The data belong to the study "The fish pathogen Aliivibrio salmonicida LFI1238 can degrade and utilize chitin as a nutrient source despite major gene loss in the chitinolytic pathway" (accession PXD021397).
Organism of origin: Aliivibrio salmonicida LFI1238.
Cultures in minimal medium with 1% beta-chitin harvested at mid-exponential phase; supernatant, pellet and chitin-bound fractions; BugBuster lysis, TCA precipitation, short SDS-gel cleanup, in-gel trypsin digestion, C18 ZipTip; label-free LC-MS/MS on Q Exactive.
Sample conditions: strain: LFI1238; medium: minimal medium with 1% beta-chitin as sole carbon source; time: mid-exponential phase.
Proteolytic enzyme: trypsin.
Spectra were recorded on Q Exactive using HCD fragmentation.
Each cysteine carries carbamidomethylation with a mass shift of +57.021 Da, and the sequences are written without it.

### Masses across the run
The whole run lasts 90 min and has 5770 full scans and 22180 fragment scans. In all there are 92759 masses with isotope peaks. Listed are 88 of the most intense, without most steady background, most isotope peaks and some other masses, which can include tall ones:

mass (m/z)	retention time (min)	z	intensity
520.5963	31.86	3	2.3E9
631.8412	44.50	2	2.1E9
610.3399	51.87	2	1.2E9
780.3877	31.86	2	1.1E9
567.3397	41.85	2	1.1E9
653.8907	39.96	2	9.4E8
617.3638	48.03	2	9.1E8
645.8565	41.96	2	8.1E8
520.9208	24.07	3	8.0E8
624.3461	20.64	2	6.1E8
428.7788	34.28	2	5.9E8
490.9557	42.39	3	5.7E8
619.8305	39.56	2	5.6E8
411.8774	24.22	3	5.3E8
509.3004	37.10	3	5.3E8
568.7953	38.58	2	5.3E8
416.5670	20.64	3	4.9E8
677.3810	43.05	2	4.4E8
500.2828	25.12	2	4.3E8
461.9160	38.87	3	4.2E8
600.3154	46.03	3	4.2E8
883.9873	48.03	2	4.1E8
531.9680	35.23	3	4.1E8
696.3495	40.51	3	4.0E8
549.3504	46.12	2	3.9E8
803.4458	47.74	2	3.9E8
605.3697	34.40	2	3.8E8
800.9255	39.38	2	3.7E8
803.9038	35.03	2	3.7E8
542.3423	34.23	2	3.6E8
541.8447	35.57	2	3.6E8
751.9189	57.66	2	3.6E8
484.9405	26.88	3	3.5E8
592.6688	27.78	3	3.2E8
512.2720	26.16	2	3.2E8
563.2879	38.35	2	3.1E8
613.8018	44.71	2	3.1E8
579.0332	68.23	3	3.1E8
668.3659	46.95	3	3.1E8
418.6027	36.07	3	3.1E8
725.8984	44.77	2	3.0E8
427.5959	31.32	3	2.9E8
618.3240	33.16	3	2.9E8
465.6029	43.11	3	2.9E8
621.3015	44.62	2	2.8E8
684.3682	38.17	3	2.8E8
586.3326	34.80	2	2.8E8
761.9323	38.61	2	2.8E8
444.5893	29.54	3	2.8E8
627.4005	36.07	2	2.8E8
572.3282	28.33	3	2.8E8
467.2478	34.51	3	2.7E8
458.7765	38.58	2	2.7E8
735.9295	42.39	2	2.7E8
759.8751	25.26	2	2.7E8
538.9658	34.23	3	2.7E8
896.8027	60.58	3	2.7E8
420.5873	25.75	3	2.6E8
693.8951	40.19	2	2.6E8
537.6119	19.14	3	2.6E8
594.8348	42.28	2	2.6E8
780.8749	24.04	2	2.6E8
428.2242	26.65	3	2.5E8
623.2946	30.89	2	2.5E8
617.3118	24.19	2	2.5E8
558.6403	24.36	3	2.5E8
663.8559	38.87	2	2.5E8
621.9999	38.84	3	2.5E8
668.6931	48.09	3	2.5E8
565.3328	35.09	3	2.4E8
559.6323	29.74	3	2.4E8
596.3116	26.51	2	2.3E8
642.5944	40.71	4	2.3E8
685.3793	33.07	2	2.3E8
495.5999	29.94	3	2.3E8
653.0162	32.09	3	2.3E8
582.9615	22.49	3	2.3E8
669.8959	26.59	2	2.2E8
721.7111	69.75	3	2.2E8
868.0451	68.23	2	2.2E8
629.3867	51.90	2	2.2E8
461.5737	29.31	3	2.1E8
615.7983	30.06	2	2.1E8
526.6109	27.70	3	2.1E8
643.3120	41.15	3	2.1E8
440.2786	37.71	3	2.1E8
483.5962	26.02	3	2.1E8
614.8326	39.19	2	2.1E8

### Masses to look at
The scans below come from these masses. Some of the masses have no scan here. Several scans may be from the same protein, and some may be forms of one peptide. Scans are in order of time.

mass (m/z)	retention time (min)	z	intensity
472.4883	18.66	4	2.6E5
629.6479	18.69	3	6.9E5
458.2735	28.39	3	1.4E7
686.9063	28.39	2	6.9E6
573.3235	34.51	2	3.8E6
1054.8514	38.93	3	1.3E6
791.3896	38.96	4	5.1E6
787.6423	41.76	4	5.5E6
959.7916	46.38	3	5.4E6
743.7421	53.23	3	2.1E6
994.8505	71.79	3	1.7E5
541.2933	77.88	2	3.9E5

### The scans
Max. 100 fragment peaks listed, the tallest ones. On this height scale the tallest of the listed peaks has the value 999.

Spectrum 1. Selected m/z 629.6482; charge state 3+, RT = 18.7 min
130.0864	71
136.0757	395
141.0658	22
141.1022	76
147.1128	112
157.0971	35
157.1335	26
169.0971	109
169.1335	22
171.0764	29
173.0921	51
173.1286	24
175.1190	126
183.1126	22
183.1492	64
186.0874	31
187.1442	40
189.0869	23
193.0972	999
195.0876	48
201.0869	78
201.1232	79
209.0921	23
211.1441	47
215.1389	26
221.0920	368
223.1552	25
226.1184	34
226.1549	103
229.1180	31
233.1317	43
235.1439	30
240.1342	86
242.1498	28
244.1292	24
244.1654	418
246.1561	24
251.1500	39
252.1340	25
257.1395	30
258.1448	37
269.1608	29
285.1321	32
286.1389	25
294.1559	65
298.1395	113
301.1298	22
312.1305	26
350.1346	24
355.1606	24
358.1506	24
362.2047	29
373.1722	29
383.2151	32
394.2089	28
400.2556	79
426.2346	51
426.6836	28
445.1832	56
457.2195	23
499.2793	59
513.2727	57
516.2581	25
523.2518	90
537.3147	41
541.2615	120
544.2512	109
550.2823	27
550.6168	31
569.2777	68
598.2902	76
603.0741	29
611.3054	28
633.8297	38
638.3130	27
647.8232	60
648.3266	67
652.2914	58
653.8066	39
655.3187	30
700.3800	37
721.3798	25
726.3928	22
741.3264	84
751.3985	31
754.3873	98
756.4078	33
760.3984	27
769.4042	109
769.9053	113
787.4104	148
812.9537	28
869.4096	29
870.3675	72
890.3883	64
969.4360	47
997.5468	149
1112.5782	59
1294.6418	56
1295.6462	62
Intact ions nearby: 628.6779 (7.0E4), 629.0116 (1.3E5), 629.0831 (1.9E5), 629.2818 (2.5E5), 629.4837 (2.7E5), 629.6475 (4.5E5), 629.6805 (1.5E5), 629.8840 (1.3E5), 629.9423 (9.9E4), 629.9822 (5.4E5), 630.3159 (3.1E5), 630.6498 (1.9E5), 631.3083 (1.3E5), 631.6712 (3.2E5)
Proposed peptides: {"GYEPAEKDPISYHGVPK": "99%"}
Source protein: 1-deoxy-D-xylulose-5-phosphate synthase (dxs, B6EIA7)
Fragment matches:
a2	193.0972
y2	244.1654
imm(Y)	136.0757
b2	221.0920
y9	997.5468
y7	787.4104
PAEKD internal	541.2615
y14++ 13C	769.9053
EPA internal	298.1395
y1	147.1128
y14++	769.4042
PA internal	169.0971
y2-H2O	226.1549
EK-H2O internal	240.1342
IS internal	201.1232
y4	400.2556
AE internal	201.0869
PA-CO internal	141.1022
y1-NH3	130.0864
HGV internal	294.1559
PI-CO internal	183.1492
b8	890.3883
y10	1112.5782
y9++	499.2793
y14+++	513.2727
SYHG internal	445.1832
AE-CO internal	173.0921
PAEK internal	426.2346
HG internal	195.0876
PI internal	211.1441
b9-H2O	969.4360
y5	537.3147
EK internal	258.1448
y6	700.3800
GV internal	157.0971
PISYHG internal	655.3187
EKD internal	373.1722
y5++	269.1608
y7++	394.2089
PAEKDP internal	638.3130
y14-H2O++	760.3984
IS-CO internal	173.1286
EKD-H2O internal	355.1606
KD internal	244.1292
b3	350.1346
YHG internal	358.1506
YHGV internal	457.2195
IS-H2O internal	183.1126
YH internal	301.1298

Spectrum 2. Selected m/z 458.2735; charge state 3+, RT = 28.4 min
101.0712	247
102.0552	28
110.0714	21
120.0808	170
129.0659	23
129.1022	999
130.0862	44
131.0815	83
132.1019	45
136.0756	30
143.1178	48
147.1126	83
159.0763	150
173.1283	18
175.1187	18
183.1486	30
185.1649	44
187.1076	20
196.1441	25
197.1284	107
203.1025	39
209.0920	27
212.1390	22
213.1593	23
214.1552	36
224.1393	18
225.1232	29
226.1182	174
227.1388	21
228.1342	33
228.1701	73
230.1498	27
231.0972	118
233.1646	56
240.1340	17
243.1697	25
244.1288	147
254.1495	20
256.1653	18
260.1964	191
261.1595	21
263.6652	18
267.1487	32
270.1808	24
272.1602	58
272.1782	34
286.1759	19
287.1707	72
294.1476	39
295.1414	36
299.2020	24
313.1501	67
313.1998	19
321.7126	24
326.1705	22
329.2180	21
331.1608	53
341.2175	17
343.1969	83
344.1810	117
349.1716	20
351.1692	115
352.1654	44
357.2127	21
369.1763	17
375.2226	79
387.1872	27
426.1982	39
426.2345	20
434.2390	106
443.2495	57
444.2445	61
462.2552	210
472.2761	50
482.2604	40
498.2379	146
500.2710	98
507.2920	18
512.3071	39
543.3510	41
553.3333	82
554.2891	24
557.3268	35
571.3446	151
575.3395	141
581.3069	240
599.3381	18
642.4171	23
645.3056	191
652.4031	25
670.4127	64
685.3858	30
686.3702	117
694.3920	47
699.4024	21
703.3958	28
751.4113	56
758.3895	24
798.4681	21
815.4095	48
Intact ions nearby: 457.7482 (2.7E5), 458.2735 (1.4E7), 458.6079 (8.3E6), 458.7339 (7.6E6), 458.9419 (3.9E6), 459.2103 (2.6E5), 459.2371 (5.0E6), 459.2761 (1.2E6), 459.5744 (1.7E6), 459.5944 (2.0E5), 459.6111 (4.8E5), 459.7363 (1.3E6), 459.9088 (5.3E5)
Proposed peptides: {"VKTELVQLSDKL": "99%"}
Source protein: DNA ligase (VSAL_I0735, B6EGZ3)
Fragment matches:
imm(Q)	101.0712
y4	462.2552
y2	260.1964
b5	571.3446
y5	575.3395
TEL internal	344.1810
y6-NH3	686.3702
y6-H2O++	343.1969
b5-H2O	553.3333
y3	375.2226
b2	228.1701
SDK-H2O internal	313.1501
b6	670.4127
y4-H2O	444.2445
TELV internal	443.2495
SDK internal	331.1608
KTEL internal	472.2761
y1	132.1019
a5	543.3510
y5-H2O	557.3268
y6-H2O	685.3858
imm(E)	102.0552
y6	703.3958
y2-NH3	243.1697
b6-H2O	652.4031
a6	642.4171
TEL-H2O internal	326.1705
y3-H2O	357.2127
b3	329.2180
b7	798.4681
b5++	286.1759
LVQ internal	341.2175
Probably mixed in: TGIFFGM[+15.9949]K (2+, m/z 458.73): y1 147.1126, b2 159.0763, b3 272.1602, y2 294.1476, y3 351.1692, y4 498.2379, y5 645.3056, y6 758.3895, y7 815.4095

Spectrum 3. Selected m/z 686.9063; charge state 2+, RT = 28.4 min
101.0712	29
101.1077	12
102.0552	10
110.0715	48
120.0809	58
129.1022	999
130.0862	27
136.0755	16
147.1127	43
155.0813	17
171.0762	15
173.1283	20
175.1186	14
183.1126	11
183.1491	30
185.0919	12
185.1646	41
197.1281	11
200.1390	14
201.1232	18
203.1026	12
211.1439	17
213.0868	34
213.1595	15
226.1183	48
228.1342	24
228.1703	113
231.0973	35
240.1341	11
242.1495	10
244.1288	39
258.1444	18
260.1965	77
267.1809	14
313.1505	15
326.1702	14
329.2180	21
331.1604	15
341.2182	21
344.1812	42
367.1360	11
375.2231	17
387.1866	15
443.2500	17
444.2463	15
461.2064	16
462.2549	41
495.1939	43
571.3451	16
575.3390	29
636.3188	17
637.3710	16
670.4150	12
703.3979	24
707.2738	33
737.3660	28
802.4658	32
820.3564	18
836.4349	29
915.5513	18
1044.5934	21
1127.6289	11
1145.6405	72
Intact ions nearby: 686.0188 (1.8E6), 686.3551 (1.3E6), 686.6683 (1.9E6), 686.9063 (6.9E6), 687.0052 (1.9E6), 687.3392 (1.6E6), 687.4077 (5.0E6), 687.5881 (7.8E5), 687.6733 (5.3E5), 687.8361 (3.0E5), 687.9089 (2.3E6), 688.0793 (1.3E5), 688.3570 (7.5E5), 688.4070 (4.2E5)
Same neutral mass as scan 2, in a different charge state and at about the same time. The peaks in common include scan 2's b3, b5, b6, y2, y3, y4, y5 and y6.
Proposed peptides: {"VKTELVQLSDKL": "99%"}
Source protein: DNA ligase (VSAL_I0735, B6EGZ3)
Fragment matches:
b2	228.1703
y2	260.1965
y10	1145.6405
TEL internal	344.1812
y4	462.2549
y7	802.4658
imm(Q)	101.0712
y5	575.3390
y6	703.3979
b3	329.2180
LVQ internal	341.2182
y9	1044.5934
y8	915.5513
y3	375.2231
TELV internal	443.2500
b2-NH3	211.1439
y11++	637.3710
b5	571.3451
SDK internal	331.1604
SDK-H2O internal	313.1505
y4-H2O	444.2463
TEL-H2O internal	326.1702
b6	670.4150
imm(K)	101.1077
y10-H2O	1127.6289
imm(E)	102.0552

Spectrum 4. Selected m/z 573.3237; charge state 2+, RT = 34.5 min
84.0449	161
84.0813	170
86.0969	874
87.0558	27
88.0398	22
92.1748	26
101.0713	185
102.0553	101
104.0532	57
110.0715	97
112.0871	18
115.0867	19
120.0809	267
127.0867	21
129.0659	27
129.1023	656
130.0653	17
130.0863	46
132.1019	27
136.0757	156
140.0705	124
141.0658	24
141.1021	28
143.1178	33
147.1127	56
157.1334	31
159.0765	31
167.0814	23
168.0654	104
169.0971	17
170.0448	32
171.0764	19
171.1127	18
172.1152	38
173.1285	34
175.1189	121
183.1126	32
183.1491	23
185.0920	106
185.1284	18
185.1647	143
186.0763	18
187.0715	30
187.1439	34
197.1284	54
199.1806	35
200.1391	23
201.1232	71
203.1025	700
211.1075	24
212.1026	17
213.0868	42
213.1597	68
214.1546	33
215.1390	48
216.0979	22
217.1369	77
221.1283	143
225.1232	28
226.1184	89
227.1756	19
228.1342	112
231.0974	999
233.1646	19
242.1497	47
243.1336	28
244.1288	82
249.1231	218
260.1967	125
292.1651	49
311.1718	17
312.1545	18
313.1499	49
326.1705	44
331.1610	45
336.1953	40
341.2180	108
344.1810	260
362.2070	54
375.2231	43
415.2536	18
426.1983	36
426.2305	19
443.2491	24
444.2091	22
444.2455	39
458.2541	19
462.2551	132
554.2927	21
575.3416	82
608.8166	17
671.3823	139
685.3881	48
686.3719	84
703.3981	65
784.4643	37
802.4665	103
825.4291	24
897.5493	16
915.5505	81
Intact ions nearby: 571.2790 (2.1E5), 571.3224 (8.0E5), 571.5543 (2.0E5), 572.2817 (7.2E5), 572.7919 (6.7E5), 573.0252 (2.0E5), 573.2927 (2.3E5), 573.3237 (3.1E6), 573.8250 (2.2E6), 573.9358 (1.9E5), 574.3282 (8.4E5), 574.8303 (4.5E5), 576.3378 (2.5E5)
Against scan 3, this peptide measures about 227.17 Da lighter. The peaks in common include that scan's y2, y3, y4, y5, y6, y7 and y8. Shifted by that mass: that scan's b5 to 344.1810 (b3 here), b6 to 443.2491 (b4 here).
Proposed peptides: {"TELVQLSDKL": "99%"}
Source protein: DNA ligase (VSAL_I0735, B6EGZ3)
Fragment matches:
b2	231.0974
imm(L/I)	86.0969
a2	203.1025
b3	344.1810
imm(Q)	101.0713
imm(K-NH3)	84.0813
imm(E-H2O)	84.0449
LV-CO internal	185.1647
y4	462.2551
y2	260.1967
VQ internal	228.1342
LVQ internal	341.2180
y7	802.4665
imm(E)	102.0553
y6-NH3	686.3719
DK internal	244.1288
y5	575.3416
y8	915.5505
LS internal	201.1232
LV internal	213.1597
y6	703.3981
SDK-H2O internal	313.1499
EL-CO internal	215.1390
y6-H2O	685.3881
QL internal	242.1497
SDK internal	331.1610
b3-H2O	326.1705
y3	375.2231
b2-H2O	213.0868
y4-H2O	444.2455
LS-CO internal	173.1285
QL-CO internal	214.1546
LS-H2O internal	183.1126
EL internal	243.1336
EL-H2O internal	225.1232
y1	132.1019
b4	443.2491
VQ-CO internal	200.1391
QLSD internal	444.2091
imm(D)	88.0398
a4	415.2536
Probably mixed in: TFILPAAGTVR (2+, m/z 573.34): y1 175.1189, b2 249.1231, b3 362.2070, y7 671.3823, y8 784.4643, y9 897.5493

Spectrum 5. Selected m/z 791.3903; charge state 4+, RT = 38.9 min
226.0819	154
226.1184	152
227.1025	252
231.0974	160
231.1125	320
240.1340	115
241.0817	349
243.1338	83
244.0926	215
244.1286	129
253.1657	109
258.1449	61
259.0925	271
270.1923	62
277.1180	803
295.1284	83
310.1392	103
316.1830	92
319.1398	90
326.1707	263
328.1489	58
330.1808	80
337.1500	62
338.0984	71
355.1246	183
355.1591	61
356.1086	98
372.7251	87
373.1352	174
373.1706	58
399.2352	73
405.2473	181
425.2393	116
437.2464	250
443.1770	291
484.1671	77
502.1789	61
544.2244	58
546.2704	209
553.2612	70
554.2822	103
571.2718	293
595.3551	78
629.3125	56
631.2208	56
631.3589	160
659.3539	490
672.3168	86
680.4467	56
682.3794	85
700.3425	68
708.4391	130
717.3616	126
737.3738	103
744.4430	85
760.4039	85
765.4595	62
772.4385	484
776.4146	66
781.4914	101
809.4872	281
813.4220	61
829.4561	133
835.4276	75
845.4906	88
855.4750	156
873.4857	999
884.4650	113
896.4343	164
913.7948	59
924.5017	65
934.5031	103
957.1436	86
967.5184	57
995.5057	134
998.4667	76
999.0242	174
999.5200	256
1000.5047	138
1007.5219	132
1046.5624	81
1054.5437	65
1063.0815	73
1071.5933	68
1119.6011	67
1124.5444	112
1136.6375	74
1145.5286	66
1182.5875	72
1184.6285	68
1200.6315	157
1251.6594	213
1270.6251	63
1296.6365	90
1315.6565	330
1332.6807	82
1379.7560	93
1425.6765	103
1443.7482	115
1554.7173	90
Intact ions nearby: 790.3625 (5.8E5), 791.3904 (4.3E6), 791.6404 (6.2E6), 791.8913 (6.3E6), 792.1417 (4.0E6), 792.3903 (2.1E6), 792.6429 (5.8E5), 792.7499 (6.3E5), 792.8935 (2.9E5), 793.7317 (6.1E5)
Proposed peptides: {"LREM[+15.9949]LLTPTEDKPEVVEKIEEENEEF": "99%"}
Source protein: Protein RecA (recA, B6ENH8)
Fragment matches:
b7	873.4857
y2-H2O	277.1180
b5	659.3539
b6	772.4385
b11	1315.6565
PTEDK internal	571.2718
PTED internal	443.1770
b7-CH4SO	809.4872
PEV internal	326.1707
b17++ 13C	999.5200
b7++	437.2464
b11-CH4SO	1251.6594
b4	546.2704
EEN-H2O internal	355.1246
b17++	999.0242
EEN internal	373.1352
a5	631.3589
b10	1200.6315
b7-H2O	855.4750
b6-CH4SO	708.4391
PEVV internal	425.2393
b12	1443.7482
b2-NH3	253.1657
b16++	934.5031
PTE-H2O internal	310.1392
PEVVE internal	554.2822
b12-CH4SO	1379.7560
a7	845.4906
PEVVEK internal	682.3794
a6	744.4430
y2	295.1284
b5++	330.1808
b5-CH4SO	595.3551
b14++	835.4276
b10-CH4SO	1136.6375
b3	399.2352
b9	1071.5933
b19++	1119.6011
y19++	1145.5286
b2	270.1923
EDK-H2O internal	355.1591
EEEN internal	502.1789
b23+++	913.7948
EDK internal	373.1706
PTE internal	328.1489

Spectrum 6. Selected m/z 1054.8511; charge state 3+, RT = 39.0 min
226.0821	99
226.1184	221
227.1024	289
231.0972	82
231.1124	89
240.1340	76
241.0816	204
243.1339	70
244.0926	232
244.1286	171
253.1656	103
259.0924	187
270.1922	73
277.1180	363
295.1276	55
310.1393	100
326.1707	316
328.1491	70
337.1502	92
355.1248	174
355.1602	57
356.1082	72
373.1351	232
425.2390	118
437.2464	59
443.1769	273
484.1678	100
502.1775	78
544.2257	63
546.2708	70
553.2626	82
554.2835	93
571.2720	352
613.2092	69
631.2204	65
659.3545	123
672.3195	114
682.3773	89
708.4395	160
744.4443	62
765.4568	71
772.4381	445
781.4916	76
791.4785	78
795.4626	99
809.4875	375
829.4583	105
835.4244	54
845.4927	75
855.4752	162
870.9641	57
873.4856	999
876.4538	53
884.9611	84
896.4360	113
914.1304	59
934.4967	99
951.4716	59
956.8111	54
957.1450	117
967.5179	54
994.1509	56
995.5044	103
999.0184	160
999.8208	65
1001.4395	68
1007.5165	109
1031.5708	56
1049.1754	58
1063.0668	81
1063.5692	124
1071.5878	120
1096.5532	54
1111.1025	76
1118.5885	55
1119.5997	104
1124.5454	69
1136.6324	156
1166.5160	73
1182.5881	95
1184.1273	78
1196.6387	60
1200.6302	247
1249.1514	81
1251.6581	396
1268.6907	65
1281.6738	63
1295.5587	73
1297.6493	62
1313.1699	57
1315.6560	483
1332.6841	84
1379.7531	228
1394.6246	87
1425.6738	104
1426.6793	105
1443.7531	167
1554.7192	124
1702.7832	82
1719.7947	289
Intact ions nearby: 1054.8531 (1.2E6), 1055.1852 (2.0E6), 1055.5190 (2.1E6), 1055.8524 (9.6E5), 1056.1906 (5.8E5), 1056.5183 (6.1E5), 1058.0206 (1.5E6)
Same neutral mass as scan 5, in a different charge state and at about the same time. Recurring here: that scan's b10, b11, b12, b14++, b16++, b17++, b19++ and y2.
Proposed peptides: {"LREM[+15.9949]LLTPTEDKPEVVEKIEEENEEF": "99%"}
Source protein: Protein RecA (recA, B6ENH8)
Fragment matches:
b7	873.4856
b11	1315.6560
b6	772.4381
b11-CH4SO	1251.6581
b7-CH4SO	809.4875
y2-H2O	277.1180
PTEDK internal	571.2720
PEV internal	326.1707
y14	1719.7947
PTED internal	443.1769
b10	1200.6302
EEN internal	373.1351
b12-CH4SO	1379.7531
EEN-H2O internal	355.1248
b12	1443.7531
b7-H2O	855.4752
b17++	999.0184
b6-CH4SO	708.4395
b10-CH4SO	1136.6324
b18++ 13C	1063.5692
b5	659.3545
b9	1071.5878
PEVV internal	425.2390
b19++	1119.5997
b2-NH3	253.1656
PTE-H2O internal	310.1393
b16++	934.4967
PEVVE internal	554.2835
PEVVEK internal	682.3773
y11	1394.6246
b15++	884.9611
y14-NH3	1702.7832
b18++	1063.0668
b20++	1184.1273
EEEN internal	502.1775
b19-NH3++	1111.1025
a7	845.4927
y10	1295.5587
y9	1166.5160
b2	270.1922
b4	546.2708
PTE internal	328.1491
a6	744.4443
b11-H2O	1297.6493
b7++	437.2464
prec-NH3+++	1049.1754
b22++	1313.1699
y2	295.1276
b14++	835.4244
b15-NH3++	876.4538

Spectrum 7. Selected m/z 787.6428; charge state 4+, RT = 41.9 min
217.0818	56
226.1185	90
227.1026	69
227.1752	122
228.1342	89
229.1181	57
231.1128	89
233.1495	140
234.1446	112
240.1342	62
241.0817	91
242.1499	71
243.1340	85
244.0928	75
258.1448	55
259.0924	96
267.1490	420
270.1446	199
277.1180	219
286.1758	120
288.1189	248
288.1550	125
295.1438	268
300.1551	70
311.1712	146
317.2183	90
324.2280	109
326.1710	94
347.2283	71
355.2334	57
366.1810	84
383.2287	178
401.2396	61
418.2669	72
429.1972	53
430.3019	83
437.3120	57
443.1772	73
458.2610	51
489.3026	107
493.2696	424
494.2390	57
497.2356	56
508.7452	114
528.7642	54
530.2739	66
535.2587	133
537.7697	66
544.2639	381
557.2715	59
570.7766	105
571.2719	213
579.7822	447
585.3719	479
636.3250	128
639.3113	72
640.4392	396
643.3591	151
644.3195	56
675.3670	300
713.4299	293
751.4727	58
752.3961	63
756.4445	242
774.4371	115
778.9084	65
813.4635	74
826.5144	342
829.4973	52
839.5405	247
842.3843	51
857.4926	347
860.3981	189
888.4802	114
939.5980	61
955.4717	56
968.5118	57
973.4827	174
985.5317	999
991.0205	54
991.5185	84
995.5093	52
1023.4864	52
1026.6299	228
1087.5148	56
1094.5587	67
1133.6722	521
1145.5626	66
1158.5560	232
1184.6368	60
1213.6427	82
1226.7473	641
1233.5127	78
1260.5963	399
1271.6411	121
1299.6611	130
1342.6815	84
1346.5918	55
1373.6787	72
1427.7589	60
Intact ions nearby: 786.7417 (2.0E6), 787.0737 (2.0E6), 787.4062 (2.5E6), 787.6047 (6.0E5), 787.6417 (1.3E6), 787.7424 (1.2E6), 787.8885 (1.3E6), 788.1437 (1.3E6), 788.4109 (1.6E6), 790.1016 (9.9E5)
Proposed peptides: {"LREMLLTPTEDKPEVVEKIEEENEEF via the M+1 peak": "90%"}
Source protein: Protein RecA (recA, B6ENH8)
Fragment matches:
b7	857.4926
b6	756.4445
y2-H2O	277.1180
y14++	860.3981
b5	643.3591
b11	1299.6611
b17++ 13C	991.5185
b4	530.2739
b12	1427.7589
b10	1184.6368
b17++	991.0205
a7	829.4973

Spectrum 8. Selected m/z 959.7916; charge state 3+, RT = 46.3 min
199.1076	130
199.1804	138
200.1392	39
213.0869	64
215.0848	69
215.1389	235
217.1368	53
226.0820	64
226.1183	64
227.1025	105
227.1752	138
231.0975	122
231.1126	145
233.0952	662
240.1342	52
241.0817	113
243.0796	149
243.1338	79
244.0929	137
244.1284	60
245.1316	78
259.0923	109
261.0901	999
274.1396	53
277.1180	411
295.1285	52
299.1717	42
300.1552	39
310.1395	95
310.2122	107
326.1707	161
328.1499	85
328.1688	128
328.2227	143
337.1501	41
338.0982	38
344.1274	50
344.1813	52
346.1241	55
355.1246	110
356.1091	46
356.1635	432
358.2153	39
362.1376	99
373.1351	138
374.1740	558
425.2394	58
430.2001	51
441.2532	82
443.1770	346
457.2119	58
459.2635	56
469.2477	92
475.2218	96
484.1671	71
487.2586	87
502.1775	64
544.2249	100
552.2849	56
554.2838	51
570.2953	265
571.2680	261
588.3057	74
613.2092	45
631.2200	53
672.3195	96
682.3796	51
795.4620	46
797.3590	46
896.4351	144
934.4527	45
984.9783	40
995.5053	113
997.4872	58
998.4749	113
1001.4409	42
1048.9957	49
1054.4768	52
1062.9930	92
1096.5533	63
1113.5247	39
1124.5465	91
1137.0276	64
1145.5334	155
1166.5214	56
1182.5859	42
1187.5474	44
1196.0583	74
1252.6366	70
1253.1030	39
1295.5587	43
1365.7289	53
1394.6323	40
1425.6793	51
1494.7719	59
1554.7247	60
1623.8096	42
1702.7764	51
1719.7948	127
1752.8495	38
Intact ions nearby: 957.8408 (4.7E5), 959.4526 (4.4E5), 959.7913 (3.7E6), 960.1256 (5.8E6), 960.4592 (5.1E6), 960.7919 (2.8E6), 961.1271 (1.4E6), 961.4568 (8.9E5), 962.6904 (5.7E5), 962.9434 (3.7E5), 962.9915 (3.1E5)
Relative to scan 6, the neutral mass is about 285.18 Da lighter. The peaks in common include scan 6's y2, y9, y10, y11 and y14. Shifted by that mass: that scan's b4 to 261.0901 (b2 here), b5 to 374.1740 (b3 here), b6 to 487.2586 (b4 here), b7 to 588.3057 (b5 here).
Proposed peptides: {"EMLLTPTEDKPEVVEKIEEENEEF": "90%"}
Source protein: Protein RecA (recA, B6ENH8)
Fragment matches:
b2	261.0901
a2	233.0952
b3	374.1740
b3-H2O	356.1635
y2-H2O	277.1180
PTED internal	443.1770
b5-H2O	570.2953
PTEDK internal	571.2680
LT internal	215.1389
PEV internal	326.1707
y19++	1145.5334
b2-H2O	243.0796
LLT internal	328.2227
EEN internal	373.1351
LL internal	227.1752
LL-CO internal	199.1804
EN internal	244.0929
TP internal	199.1076
y14	1719.7948
TE internal	231.0975
EE-H2O internal	241.0817
EEN-H2O internal	355.1246
EE internal	259.0923
LLT-H2O internal	310.2122
PE internal	227.1025
PTE-H2O internal	310.1395
b4-H2O	469.2477
b4	487.2586
PTE internal	328.1499
IE internal	243.1338
ML internal	245.1316
b5	588.3057
y20++	1196.0583
EN-H2O internal	226.0820
EEEN internal	502.1775
TE-H2O internal	213.0869
y19-NH3++	1137.0276
DK internal	244.1284
PEVV internal	425.2394
a4	459.2635
y9	1166.5214
TED internal	346.1241
ML-CO internal	217.1368
y2	295.1285
PEVVEK internal	682.3796
PEVVE internal	554.2838
y14-NH3	1702.7764
y20-NH3++	1187.5474
y10	1295.5587
y11	1394.6323
MLL internal	358.2153
TPT internal	300.1552

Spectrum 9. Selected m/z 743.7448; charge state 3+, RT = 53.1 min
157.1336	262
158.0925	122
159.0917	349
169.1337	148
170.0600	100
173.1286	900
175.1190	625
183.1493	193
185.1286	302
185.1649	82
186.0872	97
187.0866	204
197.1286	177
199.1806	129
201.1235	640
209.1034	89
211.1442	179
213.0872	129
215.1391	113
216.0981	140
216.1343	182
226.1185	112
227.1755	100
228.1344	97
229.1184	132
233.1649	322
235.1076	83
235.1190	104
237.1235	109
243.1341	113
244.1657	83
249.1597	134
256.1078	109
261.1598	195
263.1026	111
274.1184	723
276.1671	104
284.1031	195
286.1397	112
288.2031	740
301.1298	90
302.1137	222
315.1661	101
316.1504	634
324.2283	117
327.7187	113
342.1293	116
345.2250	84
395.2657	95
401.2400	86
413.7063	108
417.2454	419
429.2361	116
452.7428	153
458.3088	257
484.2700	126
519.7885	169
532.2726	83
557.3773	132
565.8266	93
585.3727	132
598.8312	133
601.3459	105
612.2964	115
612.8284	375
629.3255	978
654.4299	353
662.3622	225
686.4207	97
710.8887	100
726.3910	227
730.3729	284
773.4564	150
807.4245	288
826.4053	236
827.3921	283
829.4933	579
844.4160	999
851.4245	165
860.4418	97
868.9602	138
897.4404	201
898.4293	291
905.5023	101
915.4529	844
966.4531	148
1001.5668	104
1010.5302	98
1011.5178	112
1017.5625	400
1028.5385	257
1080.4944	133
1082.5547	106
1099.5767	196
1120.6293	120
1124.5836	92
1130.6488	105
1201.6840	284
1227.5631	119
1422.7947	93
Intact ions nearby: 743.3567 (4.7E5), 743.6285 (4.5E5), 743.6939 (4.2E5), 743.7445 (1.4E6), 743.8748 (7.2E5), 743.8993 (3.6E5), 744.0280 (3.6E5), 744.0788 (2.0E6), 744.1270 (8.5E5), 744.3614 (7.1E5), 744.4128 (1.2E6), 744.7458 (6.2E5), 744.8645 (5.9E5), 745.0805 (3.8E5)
Proposed peptides: {"SLDISKYPILALANTPDELR": "99%"}
Source protein: 1-deoxy-D-xylulose-5-phosphate synthase (dxs, B6EIA7)
Fragment matches:
y7	844.4160
y5	629.3255
a2	173.1286
y8	915.4529
y2	288.2031
b2	201.1235
b3	316.1504
y1	175.1190
y3	417.2454
b9	1017.5625
LA internal	185.1286
y8-NH3	898.4293
b7	807.4245
b11	1201.6840
y6	730.3729
y7-NH3	827.3921
LA-CO internal	157.1336
y9	1028.5385
y7-H2O	826.4053
y8-H2O	897.4404
y10	1099.5767
PI-CO internal	183.1493
SK internal	216.1343
PI internal	211.1442
b8++	452.7428
NT internal	216.0981
LD internal	229.1184
PD internal	213.0872
IL-CO internal	199.1806
y1-NH3	158.0925
PIL internal	324.2283
PDE internal	342.1293
b4	429.2361
y5-NH3	612.2964
EL-CO internal	215.1391
EL internal	243.1341
y9-NH3	1011.5178
y7-H2O++	413.7063
y10-NH3	1082.5547
b11++	601.3459
b10	1130.6488
y5++	315.1661
IL internal	227.1755
y9-H2O	1010.5302
AN internal	186.0872
PILA internal	395.2657
b10++	565.8266
y13	1422.7947
a4	401.2400
y4	532.2726

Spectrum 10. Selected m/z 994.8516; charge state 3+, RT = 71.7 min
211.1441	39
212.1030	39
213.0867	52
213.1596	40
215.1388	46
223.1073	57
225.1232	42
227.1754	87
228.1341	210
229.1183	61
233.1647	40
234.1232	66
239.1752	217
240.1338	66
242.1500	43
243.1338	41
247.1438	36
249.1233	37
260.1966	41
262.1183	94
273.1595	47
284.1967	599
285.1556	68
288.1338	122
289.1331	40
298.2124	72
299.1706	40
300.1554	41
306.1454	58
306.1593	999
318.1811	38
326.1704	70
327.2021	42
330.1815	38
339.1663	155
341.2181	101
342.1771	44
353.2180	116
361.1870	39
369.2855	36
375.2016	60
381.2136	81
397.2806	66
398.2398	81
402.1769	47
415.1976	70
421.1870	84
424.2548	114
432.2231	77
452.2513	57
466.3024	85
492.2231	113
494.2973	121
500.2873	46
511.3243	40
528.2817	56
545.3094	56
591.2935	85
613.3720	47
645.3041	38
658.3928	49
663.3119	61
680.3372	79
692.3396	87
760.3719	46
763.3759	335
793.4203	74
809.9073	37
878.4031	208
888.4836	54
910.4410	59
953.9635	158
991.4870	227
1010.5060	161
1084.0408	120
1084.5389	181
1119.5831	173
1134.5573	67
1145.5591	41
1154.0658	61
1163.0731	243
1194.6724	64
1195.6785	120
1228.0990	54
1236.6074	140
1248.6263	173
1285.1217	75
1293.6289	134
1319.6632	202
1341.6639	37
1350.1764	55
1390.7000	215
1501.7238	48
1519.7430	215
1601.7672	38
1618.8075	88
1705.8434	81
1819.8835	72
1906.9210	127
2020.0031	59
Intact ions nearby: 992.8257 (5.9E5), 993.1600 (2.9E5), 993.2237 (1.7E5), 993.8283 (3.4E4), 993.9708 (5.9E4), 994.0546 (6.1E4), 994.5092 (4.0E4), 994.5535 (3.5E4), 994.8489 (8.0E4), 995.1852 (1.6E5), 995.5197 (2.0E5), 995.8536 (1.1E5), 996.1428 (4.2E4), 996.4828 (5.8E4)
Proposed peptides: {"VAILNFGTFLSNSVEAAEKLDATVADMR": "99%"}
Source protein: 1-deoxy-D-xylulose-5-phosphate synthase (dxs, B6EIA7)
Fragment matches:
y2	306.1593
b3	284.1967
y7	763.3759
y22++	1163.0731
y9	991.4870
y13	1390.7000
y14	1519.7430
LN internal	228.1341
y8	878.4031
y12	1319.6632
y20++ 13C	1084.5389
y11	1248.6263
y10	1119.5831
y19++	1010.5060
y18++	953.9635
y23++	1236.6074
y24++	1293.6289
y18	1906.9210
FGT-H2O internal	288.1338
b5-NH3	494.2973
y20++	1084.0408
y4	492.2231
ILN internal	341.2181
NF internal	262.1183
y15	1618.8075
IL internal	227.1754
y6	692.3396
y5	591.2935
y3	421.1870
y16	1705.8434
LNFG internal	432.2231
y24-NH3++	1285.1217
AIL internal	298.2124
y17	1819.8835
y21++	1134.5573
b4	397.2806
NF-CO internal	234.1232
VE internal	229.1183
y22-H2O++	1154.0658
LNF internal	375.2016
y17++	910.4410
y19	2020.0031
FGT internal	306.1454
y25++	1350.1764
y23-NH3++	1228.0990
b6	658.3928
y14-H2O	1501.7238
y14++	760.3719
VEA internal	300.1554
y2-NH3	289.1331
b5	511.3243
y15++	809.9073
TF internal	249.1233
y25-NH3++	1341.6639
a4	369.2855

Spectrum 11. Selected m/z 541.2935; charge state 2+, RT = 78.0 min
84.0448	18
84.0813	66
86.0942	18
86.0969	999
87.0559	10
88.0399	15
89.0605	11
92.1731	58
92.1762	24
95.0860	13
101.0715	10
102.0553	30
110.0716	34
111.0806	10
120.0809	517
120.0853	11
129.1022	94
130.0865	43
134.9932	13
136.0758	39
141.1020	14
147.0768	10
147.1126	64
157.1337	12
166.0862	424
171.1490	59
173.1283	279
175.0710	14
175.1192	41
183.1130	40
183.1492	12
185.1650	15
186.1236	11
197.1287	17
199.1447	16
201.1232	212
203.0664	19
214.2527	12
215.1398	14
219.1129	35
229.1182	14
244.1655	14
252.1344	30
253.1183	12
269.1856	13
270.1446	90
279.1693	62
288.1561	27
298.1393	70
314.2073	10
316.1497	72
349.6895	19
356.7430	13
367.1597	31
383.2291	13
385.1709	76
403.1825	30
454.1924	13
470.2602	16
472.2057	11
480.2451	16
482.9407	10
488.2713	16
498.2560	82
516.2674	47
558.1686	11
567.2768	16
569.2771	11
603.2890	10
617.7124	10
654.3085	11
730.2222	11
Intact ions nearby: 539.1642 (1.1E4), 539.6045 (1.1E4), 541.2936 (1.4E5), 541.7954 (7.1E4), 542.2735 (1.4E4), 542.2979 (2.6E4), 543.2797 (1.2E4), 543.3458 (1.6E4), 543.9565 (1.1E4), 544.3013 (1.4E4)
Proposed peptides: {"SLDSIISSLF": "99%"}
Source protein: histidine kinase (VSAL_II0381, B6ER05)
Fragment matches:
imm(L/I)	86.0969
imm(F)	120.0809
y1	166.0862
a2	173.1283
b2	201.1232
b5-H2O	498.2560
b4-H2O	385.1709
b3	316.1497
b3-H2O	298.1393
y2	279.1693
b5	516.2674
b2-H2O	183.1130
b4	403.1825
a3	288.1561
DS internal	203.0664
a5	488.2713
imm(D)	88.0399
LD internal	229.1182
SS internal	175.0710
SII internal	314.2073
SS-CO internal	147.0768

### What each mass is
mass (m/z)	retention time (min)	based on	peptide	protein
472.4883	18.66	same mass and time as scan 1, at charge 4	GYEPAEKDPISYHGVPK	dxs
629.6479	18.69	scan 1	GYEPAEKDPISYHGVPK	dxs
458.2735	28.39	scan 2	VKTELVQLSDKL	DNA ligase (B6EGZ3)
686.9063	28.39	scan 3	VKTELVQLSDKL	DNA ligase (B6EGZ3)
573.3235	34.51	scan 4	TELVQLSDKL	DNA ligase (B6EGZ3)
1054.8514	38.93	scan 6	LREM[+15.9949]LLTPTEDKPEVVEKIEEENEEF	recA
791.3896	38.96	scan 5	LREM[+15.9949]LLTPTEDKPEVVEKIEEENEEF	recA
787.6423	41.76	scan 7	LREMLLTPTEDKPEVVEKIEEENEEF via the M+1 peak	recA
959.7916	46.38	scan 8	EMLLTPTEDKPEVVEKIEEENEEF	recA
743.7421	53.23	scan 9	SLDISKYPILALANTPDELR	dxs
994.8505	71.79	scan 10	VAILNFGTFLSNSVEAAEKLDATVADMR	dxs
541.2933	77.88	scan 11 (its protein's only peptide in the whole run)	SLDSIISSLF	histidine kinase (B6ER05) (rests on one peptide)

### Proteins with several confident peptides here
- Scans 1, 9 and 10: 3 peptides of 1-deoxy-D-xylulose-5-phosphate synthase (dxs, B6EIA7). These scans cover residues 2-21, 287-303 and 512-539 of its 627 residues.
- Scans 2, 3 and 4: 2 peptides of DNA ligase (VSAL_I0735, B6EGZ3). These scans cover residues 67-78 of its 78 residues.
- Scans 5, 6, 7 and 8: 2 peptides of Protein RecA (recA, B6ENH8). These scans cover residues 322-347 of its 347 residues.